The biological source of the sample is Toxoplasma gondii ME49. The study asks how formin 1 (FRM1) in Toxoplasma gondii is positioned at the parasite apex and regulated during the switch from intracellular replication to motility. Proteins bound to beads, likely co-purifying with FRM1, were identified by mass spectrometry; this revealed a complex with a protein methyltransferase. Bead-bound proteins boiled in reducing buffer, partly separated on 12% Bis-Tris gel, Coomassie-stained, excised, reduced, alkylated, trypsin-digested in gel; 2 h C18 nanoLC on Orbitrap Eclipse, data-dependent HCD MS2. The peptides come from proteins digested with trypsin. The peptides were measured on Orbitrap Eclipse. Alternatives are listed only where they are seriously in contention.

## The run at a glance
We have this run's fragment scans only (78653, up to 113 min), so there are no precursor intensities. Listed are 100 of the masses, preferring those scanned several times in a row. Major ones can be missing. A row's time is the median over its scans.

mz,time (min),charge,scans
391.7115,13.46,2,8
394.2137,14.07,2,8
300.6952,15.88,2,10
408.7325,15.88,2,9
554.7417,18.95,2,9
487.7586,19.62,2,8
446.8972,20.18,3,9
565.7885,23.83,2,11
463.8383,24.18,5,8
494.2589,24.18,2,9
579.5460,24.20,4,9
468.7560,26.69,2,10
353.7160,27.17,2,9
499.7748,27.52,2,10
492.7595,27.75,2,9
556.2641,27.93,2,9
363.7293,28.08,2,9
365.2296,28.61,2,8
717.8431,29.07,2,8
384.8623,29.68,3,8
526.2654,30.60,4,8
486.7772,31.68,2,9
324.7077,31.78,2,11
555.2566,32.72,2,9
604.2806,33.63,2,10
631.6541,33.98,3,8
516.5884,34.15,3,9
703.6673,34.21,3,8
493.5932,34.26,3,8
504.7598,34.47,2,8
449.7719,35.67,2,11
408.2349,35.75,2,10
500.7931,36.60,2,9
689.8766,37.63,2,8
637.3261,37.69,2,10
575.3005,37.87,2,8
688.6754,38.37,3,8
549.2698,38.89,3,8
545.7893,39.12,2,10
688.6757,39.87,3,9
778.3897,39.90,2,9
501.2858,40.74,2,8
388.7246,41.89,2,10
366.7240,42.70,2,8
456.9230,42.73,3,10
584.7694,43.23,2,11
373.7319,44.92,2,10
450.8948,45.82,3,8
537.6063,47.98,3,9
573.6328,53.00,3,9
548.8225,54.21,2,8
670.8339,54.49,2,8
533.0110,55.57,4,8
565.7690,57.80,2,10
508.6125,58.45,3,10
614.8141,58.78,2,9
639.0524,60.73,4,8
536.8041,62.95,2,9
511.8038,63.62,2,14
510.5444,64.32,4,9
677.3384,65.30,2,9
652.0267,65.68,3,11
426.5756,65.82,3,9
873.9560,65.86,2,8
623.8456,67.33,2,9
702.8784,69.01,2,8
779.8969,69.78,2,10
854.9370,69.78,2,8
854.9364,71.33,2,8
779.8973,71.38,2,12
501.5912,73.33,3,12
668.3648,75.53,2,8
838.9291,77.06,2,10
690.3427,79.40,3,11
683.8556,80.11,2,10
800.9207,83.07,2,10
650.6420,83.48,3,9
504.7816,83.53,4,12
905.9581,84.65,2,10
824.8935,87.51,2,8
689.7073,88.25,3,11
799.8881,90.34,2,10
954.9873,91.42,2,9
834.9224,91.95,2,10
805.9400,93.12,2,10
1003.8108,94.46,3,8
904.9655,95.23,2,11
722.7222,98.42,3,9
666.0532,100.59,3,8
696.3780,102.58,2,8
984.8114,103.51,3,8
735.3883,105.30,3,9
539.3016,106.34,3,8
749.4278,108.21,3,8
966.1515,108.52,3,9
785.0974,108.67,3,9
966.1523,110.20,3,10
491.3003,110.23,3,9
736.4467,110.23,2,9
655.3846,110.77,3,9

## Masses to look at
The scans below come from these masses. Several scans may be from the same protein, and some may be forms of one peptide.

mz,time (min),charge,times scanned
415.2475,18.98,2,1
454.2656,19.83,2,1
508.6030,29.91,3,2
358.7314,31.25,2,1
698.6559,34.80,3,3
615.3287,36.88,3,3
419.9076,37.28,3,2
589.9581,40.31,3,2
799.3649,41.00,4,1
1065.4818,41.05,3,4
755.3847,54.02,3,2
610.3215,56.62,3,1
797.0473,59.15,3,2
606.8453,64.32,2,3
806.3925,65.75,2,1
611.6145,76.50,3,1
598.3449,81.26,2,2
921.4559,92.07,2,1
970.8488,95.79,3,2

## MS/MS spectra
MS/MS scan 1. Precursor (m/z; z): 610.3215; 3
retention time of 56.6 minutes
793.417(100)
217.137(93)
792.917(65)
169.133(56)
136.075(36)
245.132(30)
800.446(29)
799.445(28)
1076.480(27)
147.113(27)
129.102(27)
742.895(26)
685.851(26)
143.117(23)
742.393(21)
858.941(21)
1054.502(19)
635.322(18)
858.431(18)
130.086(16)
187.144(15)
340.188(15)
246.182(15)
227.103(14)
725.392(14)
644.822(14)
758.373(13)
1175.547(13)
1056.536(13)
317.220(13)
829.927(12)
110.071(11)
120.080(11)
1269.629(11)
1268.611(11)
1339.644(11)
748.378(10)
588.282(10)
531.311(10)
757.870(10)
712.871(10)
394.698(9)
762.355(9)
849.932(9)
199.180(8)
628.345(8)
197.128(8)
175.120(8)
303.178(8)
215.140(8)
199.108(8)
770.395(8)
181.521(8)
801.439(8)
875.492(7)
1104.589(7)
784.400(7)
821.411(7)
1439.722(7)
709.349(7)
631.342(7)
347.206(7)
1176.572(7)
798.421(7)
Possible peptides:
* IMTLTGRPSPEDVDAVK, 99%
From: Mitogen-activated protein kinase (TGME49_233010, S8GK09)
Peak assignments: y1-H2O = 129.102; y1-NH3 = 130.086; y1 = 147.113; a2 = 217.137; b2 = 245.132; y2 = 246.182; y3 = 317.220; y5 = 531.311; y12++ = 635.322; y13++ = 685.851; y14++ = 742.393; y14++ iso1 = 742.895; y15-NH3++ = 784.400; y15++ = 792.917; y15++ iso1 = 793.417; y16-NH3++ = 849.932; y16++ = 858.431; y10 = 1056.536; y12 = 1269.629
Further peaks fit a co-eluting peptide: MLAPEIVGQEHYDTAR [z=3] - y1 = 175.120; y3 = 347.206; y6 = 762.355; y9 = 1076.480; y10 = 1175.547

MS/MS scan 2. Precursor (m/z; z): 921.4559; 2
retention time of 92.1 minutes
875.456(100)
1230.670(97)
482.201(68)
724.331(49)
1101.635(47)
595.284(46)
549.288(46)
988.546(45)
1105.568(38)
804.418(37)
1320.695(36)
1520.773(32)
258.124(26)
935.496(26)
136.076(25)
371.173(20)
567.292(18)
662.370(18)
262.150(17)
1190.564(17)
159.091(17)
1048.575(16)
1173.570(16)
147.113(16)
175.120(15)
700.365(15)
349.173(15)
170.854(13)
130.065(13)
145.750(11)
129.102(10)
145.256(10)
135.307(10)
Possible peptides:
* WATYNTGISWISIDSK, 99%
From: Serine/threonine-protein phosphatase PGAM5, mitochondrial (TGME49_222910, S8GJQ9)
Peak assignments: y1-H2O = 129.102; Y immonium = 136.076; y1 = 147.113; W immonium = 159.091; b2 = 258.124; y3 = 349.173; y5 = 549.288; y6 = 662.370; y8 = 935.496; y9 = 1048.575; y10 = 1105.568; y12 = 1320.695

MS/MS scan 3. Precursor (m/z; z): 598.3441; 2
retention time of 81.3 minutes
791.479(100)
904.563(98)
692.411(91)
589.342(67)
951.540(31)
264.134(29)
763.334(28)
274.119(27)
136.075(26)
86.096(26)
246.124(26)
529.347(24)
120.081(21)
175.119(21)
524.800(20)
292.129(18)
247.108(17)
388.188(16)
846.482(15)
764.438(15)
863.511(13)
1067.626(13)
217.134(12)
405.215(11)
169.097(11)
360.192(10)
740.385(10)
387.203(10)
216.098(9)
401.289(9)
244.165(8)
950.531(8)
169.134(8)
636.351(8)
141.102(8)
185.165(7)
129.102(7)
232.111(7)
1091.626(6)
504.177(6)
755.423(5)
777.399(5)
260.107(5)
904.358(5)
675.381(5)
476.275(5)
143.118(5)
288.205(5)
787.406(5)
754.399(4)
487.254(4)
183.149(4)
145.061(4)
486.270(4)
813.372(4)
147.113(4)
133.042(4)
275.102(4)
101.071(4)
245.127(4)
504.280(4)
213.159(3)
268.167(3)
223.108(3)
Possible peptides:
* QYIVYQLLR, 99%
From: Mitogen-activated protein kinase (TGME49_233010, S8GK09)
Peak assignments: L/I immonium = 86.096; a1 = 101.071; Y immonium = 136.075; y1 = 175.119; internal IV-CO = 185.165; internal IV = 213.159; a2 = 264.134; b2-H2O = 274.119; b2-NH3 = 275.102; y2 = 288.205; b2 = 292.129; b3-H2O = 387.203; b3-NH3 = 388.188; y3 = 401.289; b3 = 405.215; b4-H2O = 486.270; b4-NH3 = 487.254; b4 = 504.280; y4 = 529.347; p-H2O++ = 589.342; y5-NH3 = 675.381; y5 = 692.411; b6-H2O = 777.399; y6 = 791.479; y7 = 904.563; y8 = 1067.626
Further peaks fit a co-eluting peptide: SGAVC[Carbamidomethyl]VEDIVTFVNKR [z=3] - b2 = 145.061; b3 = 216.098; y6 = 764.438; y7 = 863.511; y9 = 1091.626

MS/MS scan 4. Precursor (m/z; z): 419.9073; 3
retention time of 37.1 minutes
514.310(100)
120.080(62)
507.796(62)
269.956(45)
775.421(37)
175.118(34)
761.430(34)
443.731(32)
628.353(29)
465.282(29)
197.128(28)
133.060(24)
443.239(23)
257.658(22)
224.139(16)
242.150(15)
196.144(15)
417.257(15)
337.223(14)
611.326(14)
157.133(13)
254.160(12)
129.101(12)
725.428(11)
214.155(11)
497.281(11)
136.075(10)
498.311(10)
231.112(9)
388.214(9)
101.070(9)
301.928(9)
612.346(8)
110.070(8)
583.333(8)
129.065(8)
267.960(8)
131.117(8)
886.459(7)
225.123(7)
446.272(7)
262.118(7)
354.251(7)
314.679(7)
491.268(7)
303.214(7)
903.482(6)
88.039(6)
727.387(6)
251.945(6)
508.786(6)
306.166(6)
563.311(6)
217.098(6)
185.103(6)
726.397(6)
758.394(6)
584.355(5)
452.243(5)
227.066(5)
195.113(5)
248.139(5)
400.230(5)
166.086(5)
Possible peptides:
* QLLQFNPNKR, 99%
From: Mitogen-activated protein kinase (TGME49_233010, S8GK09)
Peak assignments: a1 = 101.070; F immonium = 120.080; y1 = 175.118; a2 = 214.155; b2-H2O = 224.139; b2-NH3 = 225.123; b2 = 242.150; y4++ = 257.658; internal FN = 262.118; y2 = 303.214; y5-NH3++ = 306.166; y5++ = 314.679; b3-H2O = 337.223; y6++ = 388.214; y3-NH3 = 400.230; y3 = 417.257; y7-NH3++ = 443.731; y7++ = 452.243; b4-H2O = 465.282; y4-NH3 = 497.281; y8++ = 508.786; y4 = 514.310; y5-NH3 = 611.326; b5-H2O = 612.346; y5 = 628.353; b6-H2O = 726.397; y6-NH3 = 758.394; y6 = 775.421; y7-NH3 = 886.459; y7 = 903.482

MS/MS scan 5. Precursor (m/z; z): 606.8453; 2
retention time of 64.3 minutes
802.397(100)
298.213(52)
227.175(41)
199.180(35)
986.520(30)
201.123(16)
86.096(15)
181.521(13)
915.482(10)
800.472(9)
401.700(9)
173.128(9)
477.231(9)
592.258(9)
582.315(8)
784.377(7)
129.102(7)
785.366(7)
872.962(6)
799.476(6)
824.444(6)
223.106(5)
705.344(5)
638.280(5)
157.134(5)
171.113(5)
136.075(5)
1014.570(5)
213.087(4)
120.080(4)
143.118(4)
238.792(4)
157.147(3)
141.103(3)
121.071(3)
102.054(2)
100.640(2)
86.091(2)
Possible peptides:
* IIAIPIDDNTK, 99%
From: Mitogen-activated protein kinase (TGME49_233010, S8GK09)
Peak assignments: L/I immonium = 86.096; y1-H2O = 129.102; a2 = 199.180; b2 = 227.175; b3 = 298.213; y7++ = 401.700; y4 = 477.231; y5 = 592.258; y6 = 705.344; y7-H2O = 784.377; y7-NH3 = 785.366; y7 = 802.397; y8 = 915.482; y9 = 986.520

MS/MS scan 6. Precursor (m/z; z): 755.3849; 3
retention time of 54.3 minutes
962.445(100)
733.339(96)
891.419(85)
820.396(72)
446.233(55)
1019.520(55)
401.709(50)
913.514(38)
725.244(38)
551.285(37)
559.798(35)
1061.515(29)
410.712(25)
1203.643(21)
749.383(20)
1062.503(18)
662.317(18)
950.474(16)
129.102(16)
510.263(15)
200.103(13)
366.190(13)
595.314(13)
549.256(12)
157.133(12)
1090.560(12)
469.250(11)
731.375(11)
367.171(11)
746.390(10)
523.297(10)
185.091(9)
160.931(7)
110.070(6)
Possible peptides:
* ALPPTSPAPTAAQVAASPSADSEK, 60%
* something unlisted, 40%
From: Serine/threonine-protein phosphatase PGAM5, mitochondrial (TGME49_222910, S8GJQ9), if the peptide is right
Peak assignments: y1-H2O = 129.102; a2 = 157.133; y7++ = 367.171; y5 = 549.256; internal PPTSPA = 551.285; y7 = 733.339; p-H2O+++ = 749.383; y10 = 962.445; y11 = 1061.515; b13 = 1203.643

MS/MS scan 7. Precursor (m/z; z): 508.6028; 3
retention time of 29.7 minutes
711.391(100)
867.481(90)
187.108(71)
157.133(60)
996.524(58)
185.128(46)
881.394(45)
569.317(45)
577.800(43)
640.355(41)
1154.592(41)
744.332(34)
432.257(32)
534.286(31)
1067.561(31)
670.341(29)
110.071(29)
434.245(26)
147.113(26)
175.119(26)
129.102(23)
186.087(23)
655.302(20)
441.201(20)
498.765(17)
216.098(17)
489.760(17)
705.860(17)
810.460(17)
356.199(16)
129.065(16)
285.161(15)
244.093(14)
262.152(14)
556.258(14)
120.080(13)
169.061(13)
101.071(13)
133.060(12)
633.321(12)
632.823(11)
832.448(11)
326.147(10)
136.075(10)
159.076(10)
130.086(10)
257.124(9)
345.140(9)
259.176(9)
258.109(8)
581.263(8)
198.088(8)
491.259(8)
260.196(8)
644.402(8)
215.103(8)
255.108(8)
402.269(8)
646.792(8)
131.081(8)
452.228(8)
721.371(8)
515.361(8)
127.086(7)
Possible peptides:
* LAGQSAEGVAAHAVSR, 99%
From: Mitogen-activated protein kinase (TGME49_233010, S8GK09)
Peak assignments: Q immonium = 101.071; H immonium = 110.071; internal AG = 129.065; internal SA-CO = 131.081; a2 = 157.133; internal SA = 159.076; y1 = 175.119; b2 = 185.128; internal GQ = 186.087; internal VS = 187.108; internal QS-H2O = 198.088; internal QS = 216.098; internal AGQ = 257.124; internal AEG = 258.109; y2 = 262.152; y5++ = 285.161; internal SAEG = 345.140; y7++ = 356.199; y4 = 432.257; y9++ = 434.245; y10-H2O++ = 489.760; y10++ = 498.765; y11++ = 534.286; y5 = 569.317; y12++ = 577.800; y13-H2O++ = 632.823; y13-NH3++ = 633.321; y6 = 640.355; y14++ = 670.341; y15++ = 705.860; y7 = 711.391; y8 = 810.460; y9 = 867.481; y10 = 996.524; y11 = 1067.561; y12 = 1154.592

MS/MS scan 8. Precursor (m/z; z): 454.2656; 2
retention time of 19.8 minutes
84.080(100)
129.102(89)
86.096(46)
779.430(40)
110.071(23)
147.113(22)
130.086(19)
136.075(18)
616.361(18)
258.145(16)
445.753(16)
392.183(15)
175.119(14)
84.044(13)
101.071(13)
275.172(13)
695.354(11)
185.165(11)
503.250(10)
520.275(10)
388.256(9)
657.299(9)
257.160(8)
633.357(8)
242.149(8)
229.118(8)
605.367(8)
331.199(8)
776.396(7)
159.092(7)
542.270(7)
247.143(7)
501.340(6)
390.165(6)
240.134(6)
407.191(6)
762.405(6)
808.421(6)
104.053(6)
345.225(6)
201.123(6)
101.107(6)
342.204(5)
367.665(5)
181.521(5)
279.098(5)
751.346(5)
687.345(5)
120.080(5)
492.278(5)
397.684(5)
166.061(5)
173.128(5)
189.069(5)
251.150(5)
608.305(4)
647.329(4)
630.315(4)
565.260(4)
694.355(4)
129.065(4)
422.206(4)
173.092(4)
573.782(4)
Possible peptides:
* KYDILQK, 99%
From: Mitogen-activated protein kinase (TGME49_233010, S8GK09)
Peak assignments: Q-NH3 immonium = 84.044; K-NH3 immonium = 84.080; L/I immonium = 86.096; Q immonium = 101.071; a1 = 101.107; y1-H2O = 129.102; y1-NH3 = 130.086; Y immonium = 136.075; y1 = 147.113; y2-H2O = 257.160; y2-NH3 = 258.145; y2 = 275.172; internal DIL = 342.204; y3 = 388.256; b3-NH3 = 390.165; internal YDI = 392.183; b3 = 407.191; p-NH3++ = 445.753; a4 = 492.278; y4 = 501.340; b4-NH3 = 503.250; b4 = 520.275; a5 = 605.367; y5 = 616.361; b5 = 633.357; y6-NH3 = 762.405; y6 = 779.430

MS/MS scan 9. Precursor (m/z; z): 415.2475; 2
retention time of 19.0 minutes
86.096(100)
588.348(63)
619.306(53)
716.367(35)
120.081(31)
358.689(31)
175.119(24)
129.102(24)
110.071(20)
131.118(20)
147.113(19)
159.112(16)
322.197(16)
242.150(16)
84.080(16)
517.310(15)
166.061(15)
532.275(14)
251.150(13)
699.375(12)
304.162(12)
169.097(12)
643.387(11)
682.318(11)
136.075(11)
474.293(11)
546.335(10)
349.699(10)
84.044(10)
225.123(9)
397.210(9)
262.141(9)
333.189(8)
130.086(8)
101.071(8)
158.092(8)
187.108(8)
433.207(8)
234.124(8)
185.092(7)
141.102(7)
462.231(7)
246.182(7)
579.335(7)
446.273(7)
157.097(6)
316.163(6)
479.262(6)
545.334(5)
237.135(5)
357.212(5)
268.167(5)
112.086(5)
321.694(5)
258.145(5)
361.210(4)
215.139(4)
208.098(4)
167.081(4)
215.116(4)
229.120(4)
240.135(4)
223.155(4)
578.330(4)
Possible peptides:
* LQAAITGR, 90%
From: Serine/threonine-protein phosphatase PGAM5, mitochondrial (TGME49_222910, S8GJQ9)
Peak assignments: Q-NH3 immonium = 84.044; L/I immonium = 86.096; Q immonium = 101.071; R-NH3 immonium = 112.086; y1-NH3 = 158.092; y1 = 175.119; y2-NH3 = 215.116; b2-NH3 = 225.123; b2 = 242.150; y3-NH3 = 316.163; y3 = 333.189; y7-H2O++ = 349.699; internal AAIT = 357.212; y4 = 446.273; y5 = 517.310; y6 = 588.348; y7-NH3 = 699.375

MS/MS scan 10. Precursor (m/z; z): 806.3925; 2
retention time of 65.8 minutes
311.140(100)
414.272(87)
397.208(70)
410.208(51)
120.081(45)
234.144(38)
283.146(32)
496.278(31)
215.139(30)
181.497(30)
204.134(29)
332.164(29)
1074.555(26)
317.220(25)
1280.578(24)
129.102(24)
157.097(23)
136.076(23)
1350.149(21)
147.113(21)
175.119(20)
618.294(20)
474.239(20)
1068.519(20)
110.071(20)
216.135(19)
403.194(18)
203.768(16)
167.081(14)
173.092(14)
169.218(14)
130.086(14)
Possible peptides:
* SPFAATM[Oxidation]M[Oxidation]ESLPLGK, 98%
From: Mitogen-activated protein kinase (TGME49_233010, S8GK09)
Peak assignments: F immonium = 120.081; y1-H2O = 129.102; y1-NH3 = 130.086; y1 = 147.113; a2 = 157.097; b2-H2O = 167.081; y2 = 204.134; y3 = 317.220; b3 = 332.164; b4 = 403.194; y4 = 414.272; b5 = 474.239; y10-CH4SO = 1074.555

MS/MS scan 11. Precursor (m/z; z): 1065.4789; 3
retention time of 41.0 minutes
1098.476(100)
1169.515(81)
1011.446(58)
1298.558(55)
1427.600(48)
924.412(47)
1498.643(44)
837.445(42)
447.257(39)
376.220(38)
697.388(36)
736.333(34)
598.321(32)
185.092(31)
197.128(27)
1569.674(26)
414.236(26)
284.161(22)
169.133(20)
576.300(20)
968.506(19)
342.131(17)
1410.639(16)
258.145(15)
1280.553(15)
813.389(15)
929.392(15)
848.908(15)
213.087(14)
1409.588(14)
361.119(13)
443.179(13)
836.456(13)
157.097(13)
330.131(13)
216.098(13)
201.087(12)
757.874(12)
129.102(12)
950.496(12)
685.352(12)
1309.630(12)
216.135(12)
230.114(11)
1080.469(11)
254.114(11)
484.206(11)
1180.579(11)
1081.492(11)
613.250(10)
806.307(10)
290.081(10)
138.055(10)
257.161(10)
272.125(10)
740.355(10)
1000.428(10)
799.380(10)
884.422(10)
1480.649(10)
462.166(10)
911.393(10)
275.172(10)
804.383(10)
Possible peptides:
* VPSPTSKPSSPDETSQAAEEASSSTC[Carbamidomethyl]EATQK, 99%
From: Serine/threonine-protein phosphatase PGAM5, mitochondrial (TGME49_222910, S8GJQ9)
Peak assignments: y1-H2O = 129.102; internal PS-CO = 157.097; a2 = 169.133; internal PS = 185.092; b2 = 197.128; internal AE = 201.087; internal PD = 213.087; internal SQ = 216.098; internal SK = 216.135; internal TQ = 230.114; internal PSS-H2O = 254.114; y2-H2O = 257.161; y2-NH3 = 258.145; internal PSS = 272.125; y2 = 275.172; b3 = 284.161; internal C[Carbamidomethyl]E = 290.081; internal AEE = 330.131; internal PDE = 342.131; internal C[Carbamidomethyl]EA = 361.119; y3 = 376.220; internal PTSK = 414.236; internal PDET = 443.179; y4 = 447.257; internal TC[Carbamidomethyl]EA = 462.166; internal PSSPD = 484.206; y5 = 576.300; internal PSPTSK = 598.321; internal PSSPDE = 613.250; b7 = 697.388; y6 = 736.333; b15-H2O++ = 740.355; b16-H2O++ = 804.383; b16++ = 813.389; b17++ = 848.908; b18++ = 884.422; y8 = 924.412; b10-H2O = 950.496; b10 = 968.506; y9 = 1011.446; y10-H2O = 1080.469; y10 = 1098.476; y11 = 1169.515; b12 = 1180.579; y12-H2O = 1280.553; y12 = 1298.558; b13 = 1309.630; y13-H2O = 1409.588; y13 = 1427.600; y14 = 1498.643; y15 = 1569.674

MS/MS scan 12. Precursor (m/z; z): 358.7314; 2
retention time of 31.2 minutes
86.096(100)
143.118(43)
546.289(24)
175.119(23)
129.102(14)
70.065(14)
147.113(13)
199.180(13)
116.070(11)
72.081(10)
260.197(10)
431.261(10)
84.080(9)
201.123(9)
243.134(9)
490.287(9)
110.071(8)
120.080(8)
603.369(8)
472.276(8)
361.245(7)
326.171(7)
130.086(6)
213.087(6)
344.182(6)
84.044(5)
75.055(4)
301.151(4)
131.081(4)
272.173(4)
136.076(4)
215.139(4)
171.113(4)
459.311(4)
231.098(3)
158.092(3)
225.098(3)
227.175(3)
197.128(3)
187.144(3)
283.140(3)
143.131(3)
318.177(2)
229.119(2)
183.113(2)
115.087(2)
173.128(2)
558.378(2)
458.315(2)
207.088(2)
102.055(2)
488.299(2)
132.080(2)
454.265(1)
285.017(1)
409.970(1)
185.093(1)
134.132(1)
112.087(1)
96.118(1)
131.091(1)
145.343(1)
Possible peptides: not identified

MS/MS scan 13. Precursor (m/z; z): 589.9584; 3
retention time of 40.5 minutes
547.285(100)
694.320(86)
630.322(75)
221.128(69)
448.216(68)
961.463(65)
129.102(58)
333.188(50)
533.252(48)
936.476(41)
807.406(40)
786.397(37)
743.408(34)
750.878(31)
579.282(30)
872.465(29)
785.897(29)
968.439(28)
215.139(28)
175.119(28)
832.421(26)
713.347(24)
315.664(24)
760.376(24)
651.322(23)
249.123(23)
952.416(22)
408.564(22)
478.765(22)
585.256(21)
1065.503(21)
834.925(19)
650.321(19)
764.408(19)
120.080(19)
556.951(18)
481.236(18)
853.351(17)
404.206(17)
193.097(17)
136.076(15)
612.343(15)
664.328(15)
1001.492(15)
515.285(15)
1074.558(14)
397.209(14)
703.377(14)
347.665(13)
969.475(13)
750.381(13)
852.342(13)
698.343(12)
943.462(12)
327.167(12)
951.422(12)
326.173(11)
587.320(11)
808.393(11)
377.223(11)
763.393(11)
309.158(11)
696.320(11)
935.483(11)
Possible peptides:
* TFKPTQEEIM[Oxidation]VDSAR, 99%
From: Serine/threonine-protein phosphatase PGAM5, mitochondrial (TGME49_222910, S8GJQ9)
Peak assignments: F immonium = 120.080; y1 = 175.119; a2 = 221.128; b2 = 249.123; internal PTQ-H2O = 309.158; y6-CH4SO++ = 315.664; internal PTQ = 327.167; y3 = 333.188; y6++ = 347.665; b3 = 377.223; y7++ = 404.206; y4 = 448.216; b8++ = 481.236; y9++ = 533.252; y5 = 547.285; internal PTQEE = 585.256; y6-CH4SO = 630.322; y12-CH4SO++ = 664.328; y6 = 694.320; y12++ = 696.320; b6 = 703.377; y7-CH4SO = 743.408; y13++ = 760.376; y7 = 807.406; b7 = 832.421; b8-H2O = 943.462; b8 = 961.463; y9-CH4SO = 1001.492; y9 = 1065.503; b9 = 1074.558

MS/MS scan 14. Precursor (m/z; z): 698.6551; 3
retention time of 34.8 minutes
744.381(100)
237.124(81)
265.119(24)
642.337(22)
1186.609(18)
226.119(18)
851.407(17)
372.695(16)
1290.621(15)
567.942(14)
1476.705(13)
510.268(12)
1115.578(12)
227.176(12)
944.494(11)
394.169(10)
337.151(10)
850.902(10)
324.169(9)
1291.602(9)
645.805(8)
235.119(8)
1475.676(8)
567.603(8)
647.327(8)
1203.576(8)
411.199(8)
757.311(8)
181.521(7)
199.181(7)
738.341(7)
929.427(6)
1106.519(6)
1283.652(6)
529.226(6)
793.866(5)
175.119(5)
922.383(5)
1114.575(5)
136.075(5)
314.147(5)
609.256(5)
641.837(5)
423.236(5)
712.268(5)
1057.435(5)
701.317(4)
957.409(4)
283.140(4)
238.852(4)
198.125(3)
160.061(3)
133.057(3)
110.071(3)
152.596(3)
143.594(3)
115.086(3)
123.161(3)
Possible peptides:
* TYEPQGQSGSDTVPHSTFR, 99%
From: Serine/threonine-protein phosphatase PGAM5, mitochondrial (TGME49_222910, S8GJQ9)
Peak assignments: H immonium = 110.071; Y immonium = 136.075; y1 = 175.119; internal PQ-CO = 198.125; internal PQ = 226.119; internal PH = 235.119; a2 = 237.124; b2 = 265.119; internal PQG = 283.140; internal QGQ = 314.147; y5++ = 324.169; y6++ = 372.695; internal PQGQ = 411.199; y3 = 423.236; y4 = 510.268; y16+++ = 567.603; y16+++ iso1 = 567.942; y12++ = 645.805; y5 = 647.327; y13-NH3++ = 701.317; y14++ = 738.341; y6 = 744.381; y15-NH3++ = 793.866; y16++ = 850.902; y16++ iso1 = 851.407; y8 = 944.494; y11 = 1203.576; y12 = 1290.621; y14 = 1475.676

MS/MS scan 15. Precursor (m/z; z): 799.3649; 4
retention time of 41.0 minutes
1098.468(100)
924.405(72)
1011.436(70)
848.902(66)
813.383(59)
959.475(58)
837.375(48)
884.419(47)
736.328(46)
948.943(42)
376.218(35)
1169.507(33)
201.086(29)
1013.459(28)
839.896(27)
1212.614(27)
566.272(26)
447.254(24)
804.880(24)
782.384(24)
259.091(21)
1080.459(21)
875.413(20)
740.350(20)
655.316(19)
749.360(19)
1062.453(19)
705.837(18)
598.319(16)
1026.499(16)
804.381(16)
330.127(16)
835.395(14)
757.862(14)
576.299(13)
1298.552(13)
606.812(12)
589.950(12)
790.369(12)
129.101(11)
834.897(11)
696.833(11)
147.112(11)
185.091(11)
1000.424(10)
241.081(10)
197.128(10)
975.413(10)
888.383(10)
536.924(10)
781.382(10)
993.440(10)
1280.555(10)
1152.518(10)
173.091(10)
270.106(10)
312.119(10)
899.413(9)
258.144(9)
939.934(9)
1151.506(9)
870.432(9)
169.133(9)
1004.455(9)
The same neutral mass as scan 11, in a different charge state and at about the same time. Recurring here: that scan's y4, y5, y6, y8, y9, y10, y11 and y12.
Possible peptides:
* VPSPTSKPSSPDETSQAAEEASSSTC[Carbamidomethyl]EATQK, 99%
From: Serine/threonine-protein phosphatase PGAM5, mitochondrial (TGME49_222910, S8GJQ9)
Peak assignments: y1-H2O = 129.101; y1 = 147.112; a2 = 169.133; internal AT = 173.091; internal PS = 185.091; b2 = 197.128; internal AE = 201.086; internal EE-H2O = 241.081; y2-NH3 = 258.144; internal EE = 259.091; internal AEE-H2O = 312.119; internal AEE = 330.127; y3 = 376.218; y4 = 447.254; y5 = 576.299; internal PSPTSK = 598.319; b13++ = 655.316; b14-H2O++ = 696.833; b14++ = 705.837; y6 = 736.328; b15-H2O++ = 740.350; b15++ = 749.360; b16-H2O++ = 804.381; b16-H2O++ iso1 = 804.880; b16++ = 813.383; y7 = 837.375; b17-H2O++ = 839.896; b17++ = 848.902; b18-H2O++ = 875.413; b18++ = 884.419; y8 = 924.405; b19-H2O++ = 939.934; b19++ = 948.943; b20-H2O++ = 1004.455; y9 = 1011.436; b20++ = 1013.459; y10-H2O = 1080.459; y10 = 1098.468; y11 = 1169.507; y12 = 1298.552

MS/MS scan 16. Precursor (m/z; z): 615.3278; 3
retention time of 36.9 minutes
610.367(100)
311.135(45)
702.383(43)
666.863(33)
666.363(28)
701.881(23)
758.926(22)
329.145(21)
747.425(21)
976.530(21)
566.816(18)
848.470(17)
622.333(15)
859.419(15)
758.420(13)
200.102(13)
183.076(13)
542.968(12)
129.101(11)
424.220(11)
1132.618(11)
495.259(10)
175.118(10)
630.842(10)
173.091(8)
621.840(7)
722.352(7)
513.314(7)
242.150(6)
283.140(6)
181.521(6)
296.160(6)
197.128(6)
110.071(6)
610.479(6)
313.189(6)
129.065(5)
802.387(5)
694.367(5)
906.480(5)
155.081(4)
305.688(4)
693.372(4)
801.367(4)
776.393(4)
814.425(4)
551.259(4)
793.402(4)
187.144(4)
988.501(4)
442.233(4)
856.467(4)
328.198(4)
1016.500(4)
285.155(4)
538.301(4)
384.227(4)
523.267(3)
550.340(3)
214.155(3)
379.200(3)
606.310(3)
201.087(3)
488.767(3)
Possible peptides:
* EAQLAAQGVQTHPPAAVR, 90%
From: Serine/threonine-protein phosphatase PGAM5, mitochondrial (TGME49_222910, S8GJQ9)
Peak assignments: H immonium = 110.071; a2 = 173.091; y1 = 175.118; b2-H2O = 183.076; internal AQ = 200.102; b2 = 201.087; internal QL-CO = 214.155; internal QL = 242.150; internal QGV = 285.155; y6++ = 305.688; b3-H2O = 311.135; y3-NH3 = 328.198; b3 = 329.145; b4-H2O = 424.220; b4 = 442.233; y9++ = 488.767; b5-H2O = 495.259; y5 = 513.314; y10++ = 538.301; y11++ = 566.816; y6 = 610.367; y12-H2O++ = 621.840; y12-NH3++ = 622.333; y12++ = 630.842; y13++ = 666.363; y13++ iso1 = 666.863; y14-NH3++ = 693.372; y14++ = 701.881; y7 = 747.425; y15++ = 758.420; y15++ iso1 = 758.926; y8 = 848.470; y9 = 976.530; y11 = 1132.618

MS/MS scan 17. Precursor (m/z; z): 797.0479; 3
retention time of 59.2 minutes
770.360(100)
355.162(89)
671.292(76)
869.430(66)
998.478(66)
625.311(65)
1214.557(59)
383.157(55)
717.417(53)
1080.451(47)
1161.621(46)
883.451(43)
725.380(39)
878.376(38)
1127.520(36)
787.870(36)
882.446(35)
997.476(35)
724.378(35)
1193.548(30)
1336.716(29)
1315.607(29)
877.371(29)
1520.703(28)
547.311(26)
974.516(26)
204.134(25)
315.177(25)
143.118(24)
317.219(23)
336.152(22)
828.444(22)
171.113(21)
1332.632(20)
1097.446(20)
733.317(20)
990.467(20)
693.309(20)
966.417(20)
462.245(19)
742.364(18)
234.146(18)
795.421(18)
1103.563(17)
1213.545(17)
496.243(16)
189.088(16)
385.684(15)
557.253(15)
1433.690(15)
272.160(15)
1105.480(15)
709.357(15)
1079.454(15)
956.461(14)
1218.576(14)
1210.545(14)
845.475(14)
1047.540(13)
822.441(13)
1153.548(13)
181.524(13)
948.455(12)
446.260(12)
Possible peptides:
* HGQYANVVSTNDEEQGLTELGK, 99%
From: Serine/threonine-protein phosphatase PGAM5, mitochondrial (TGME49_222910, S8GJQ9)
Peak assignments: y2 = 204.134; internal GLT = 272.160; y3 = 317.219; b6++ = 336.152; b7++ = 385.684; y4 = 446.260; y5 = 547.311; b5 = 557.253; b6 = 671.292; y7 = 717.417; a7 = 742.364; b7 = 770.360; y8-NH3 = 828.444; y8 = 845.475; b8 = 869.430; b9 = 956.461; y9 = 974.516; y10 = 1103.563; b11-H2O = 1153.548; y11 = 1218.576; y12-NH3 = 1315.607; y12 = 1332.632; y13 = 1433.690; y14 = 1520.703

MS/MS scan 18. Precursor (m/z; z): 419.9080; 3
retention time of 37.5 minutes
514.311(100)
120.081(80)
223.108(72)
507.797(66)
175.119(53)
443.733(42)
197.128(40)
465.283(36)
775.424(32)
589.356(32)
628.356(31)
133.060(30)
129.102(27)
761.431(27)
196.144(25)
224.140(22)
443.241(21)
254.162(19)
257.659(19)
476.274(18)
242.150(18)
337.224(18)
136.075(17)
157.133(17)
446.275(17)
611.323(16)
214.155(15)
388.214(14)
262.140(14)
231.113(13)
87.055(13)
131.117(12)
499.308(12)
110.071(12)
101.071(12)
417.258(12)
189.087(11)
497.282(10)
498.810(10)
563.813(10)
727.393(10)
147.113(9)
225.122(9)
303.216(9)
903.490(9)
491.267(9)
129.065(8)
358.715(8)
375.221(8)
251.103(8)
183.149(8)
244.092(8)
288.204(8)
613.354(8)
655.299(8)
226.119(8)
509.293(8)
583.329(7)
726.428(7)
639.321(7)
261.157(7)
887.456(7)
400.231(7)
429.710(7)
The same precursor as scan 4 and at about the same time. Shared peaks include that scan's y2, y3, y4, y4++, y5, y6, y6++ and y7.
Possible peptides:
* QLLQFNPNKR, 99%
From: Mitogen-activated protein kinase (TGME49_233010, S8GK09)
Peak assignments: N immonium = 87.055; a1 = 101.071; F immonium = 120.081; y1 = 175.119; a2 = 214.155; b2-H2O = 224.140; b2-NH3 = 225.122; b2 = 242.150; y4++ = 257.659; y2 = 303.216; b3-H2O = 337.224; y6++ = 388.214; y3-NH3 = 400.231; y3 = 417.258; y7-NH3++ = 443.733; b4-H2O = 465.283; y4-NH3 = 497.282; y4 = 514.311; y5-NH3 = 611.323; y5 = 628.356; y6 = 775.424; y7 = 903.490

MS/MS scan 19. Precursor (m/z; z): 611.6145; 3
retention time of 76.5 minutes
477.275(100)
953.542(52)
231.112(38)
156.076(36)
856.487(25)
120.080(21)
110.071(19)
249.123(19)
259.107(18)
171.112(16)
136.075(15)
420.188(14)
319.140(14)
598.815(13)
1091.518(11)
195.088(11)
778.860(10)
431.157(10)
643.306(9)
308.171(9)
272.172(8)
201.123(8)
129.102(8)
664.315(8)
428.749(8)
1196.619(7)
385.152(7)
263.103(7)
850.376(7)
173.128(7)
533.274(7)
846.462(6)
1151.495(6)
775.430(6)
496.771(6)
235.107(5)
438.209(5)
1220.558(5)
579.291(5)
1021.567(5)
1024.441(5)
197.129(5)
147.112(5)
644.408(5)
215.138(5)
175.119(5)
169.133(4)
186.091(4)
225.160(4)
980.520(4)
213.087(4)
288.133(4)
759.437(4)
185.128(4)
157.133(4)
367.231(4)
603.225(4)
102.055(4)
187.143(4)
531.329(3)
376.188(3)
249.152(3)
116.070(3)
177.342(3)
Possible peptides:
* EFGDVGHLQADMITYH, 99%
From: Serine/threonine-protein phosphatase PGAM5, mitochondrial (TGME49_222910, S8GJQ9)
Peak assignments: a1 = 102.055; H immonium = 110.071; F immonium = 120.080; Y immonium = 136.075; y1 = 156.076; a2 = 249.123; b2-H2O = 259.107; internal GHL = 308.171; y2 = 319.140; y3 = 420.188; b4-H2O = 431.157; y4 = 533.274; y11++ = 643.306; y5 = 664.315; y14++ = 778.860; y7 = 850.376; y9 = 1091.518; b11-H2O = 1151.495

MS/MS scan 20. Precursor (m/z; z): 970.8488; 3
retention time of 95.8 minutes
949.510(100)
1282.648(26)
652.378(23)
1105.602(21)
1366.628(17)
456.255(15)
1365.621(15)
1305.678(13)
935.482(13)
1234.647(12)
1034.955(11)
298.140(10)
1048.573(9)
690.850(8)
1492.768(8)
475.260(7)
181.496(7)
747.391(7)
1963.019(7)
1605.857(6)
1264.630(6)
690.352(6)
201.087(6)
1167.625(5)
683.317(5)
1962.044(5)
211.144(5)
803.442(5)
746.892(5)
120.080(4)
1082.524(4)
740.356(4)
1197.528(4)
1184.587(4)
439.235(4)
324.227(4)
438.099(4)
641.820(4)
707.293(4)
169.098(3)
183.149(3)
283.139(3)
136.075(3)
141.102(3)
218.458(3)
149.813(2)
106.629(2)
Possible peptides:
* EAFPDRPLLQDPLLAEGVPAEPVPPSR, 90%
From: Serine/threonine-protein phosphatase PGAM5, mitochondrial (TGME49_222910, S8GJQ9)
Peak assignments: F immonium = 120.080; internal PA-CO = 141.102; internal PA = 169.098; internal PL-CO = 183.149; b2 = 201.087; internal PL = 211.144; internal PAE = 298.140; internal PLL = 324.227; y4-NH3 = 439.235; y4 = 456.255; y9++ = 475.260; b11++ = 641.820; y6 = 652.378; b12++ = 690.352; b12++ iso1 = 690.850; b13++ = 746.892; b13++ iso1 = 747.391; b14++ = 803.442; y9 = 949.510; y10 = 1048.573; y11 = 1105.602; b10 = 1167.625; y12 = 1234.647; b11-H2O = 1264.630; b11 = 1282.648; y13 = 1305.678; b13 = 1492.768; b14 = 1605.857; b18 = 1962.044

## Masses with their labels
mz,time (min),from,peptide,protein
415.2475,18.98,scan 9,LQAAITGR,"Serine/threonine-protein phosphatase PGAM5, mitochondrial (S8GJQ9)"
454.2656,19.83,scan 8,KYDILQK,Mitogen-activated protein kinase (S8GK09)
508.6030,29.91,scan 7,LAGQSAEGVAAHAVSR,Mitogen-activated protein kinase (S8GK09)
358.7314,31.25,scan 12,unknown,-
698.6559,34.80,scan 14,TYEPQGQSGSDTVPHSTFR,"Serine/threonine-protein phosphatase PGAM5, mitochondrial (S8GJQ9)"
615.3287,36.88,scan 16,EAQLAAQGVQTHPPAAVR,"Serine/threonine-protein phosphatase PGAM5, mitochondrial (S8GJQ9)"
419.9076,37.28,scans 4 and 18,QLLQFNPNKR,Mitogen-activated protein kinase (S8GK09)
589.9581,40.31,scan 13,TFKPTQEEIM[Oxidation]VDSAR,"Serine/threonine-protein phosphatase PGAM5, mitochondrial (S8GJQ9)"
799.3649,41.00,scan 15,VPSPTSKPSSPDETSQAAEEASSSTC[Carbamidomethyl]EATQK,"Serine/threonine-protein phosphatase PGAM5, mitochondrial (S8GJQ9)"
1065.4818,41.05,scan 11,VPSPTSKPSSPDETSQAAEEASSSTC[Carbamidomethyl]EATQK,"Serine/threonine-protein phosphatase PGAM5, mitochondrial (S8GJQ9)"
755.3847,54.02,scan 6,ALPPTSPAPTAAQVAASPSADSEK (uncertain),"Serine/threonine-protein phosphatase PGAM5, mitochondrial (S8GJQ9), if the peptide is right"
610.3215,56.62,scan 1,IMTLTGRPSPEDVDAVK,Mitogen-activated protein kinase (S8GK09)
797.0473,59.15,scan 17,HGQYANVVSTNDEEQGLTELGK,"Serine/threonine-protein phosphatase PGAM5, mitochondrial (S8GJQ9)"
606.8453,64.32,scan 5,IIAIPIDDNTK,Mitogen-activated protein kinase (S8GK09)
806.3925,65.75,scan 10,SPFAATM[Oxidation]M[Oxidation]ESLPLGK,Mitogen-activated protein kinase (S8GK09)
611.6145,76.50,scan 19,EFGDVGHLQADMITYH,"Serine/threonine-protein phosphatase PGAM5, mitochondrial (S8GJQ9)"
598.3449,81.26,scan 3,QYIVYQLLR,Mitogen-activated protein kinase (S8GK09)
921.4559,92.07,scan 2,WATYNTGISWISIDSK,"Serine/threonine-protein phosphatase PGAM5, mitochondrial (S8GJQ9)"
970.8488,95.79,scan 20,EAFPDRPLLQDPLLAEGVPAEPVPPSR,"Serine/threonine-protein phosphatase PGAM5, mitochondrial (S8GJQ9)"

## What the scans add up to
- Scans 1, 3, 4, 5, 7, 8, 10 and 18: 7 peptides of Mitogen-activated protein kinase (TGME49_233010, S8GK09). These scans cover residues 12-18, 114-122, 233-264, 285-294, 321-331 and 613-628 of its 678 residues.
- Scans 2, 9, 11, 13, 14, 15, 16, 17, 19 and 20: 9 peptides of Serine/threonine-protein phosphatase PGAM5, mitochondrial (TGME49_222910, S8GJQ9). These scans cover residues 124-154, 162-180, 260-277, 297-326, 358-399, 477-492 and 499-514 of its 514 residues. Scan 6 may belong here too.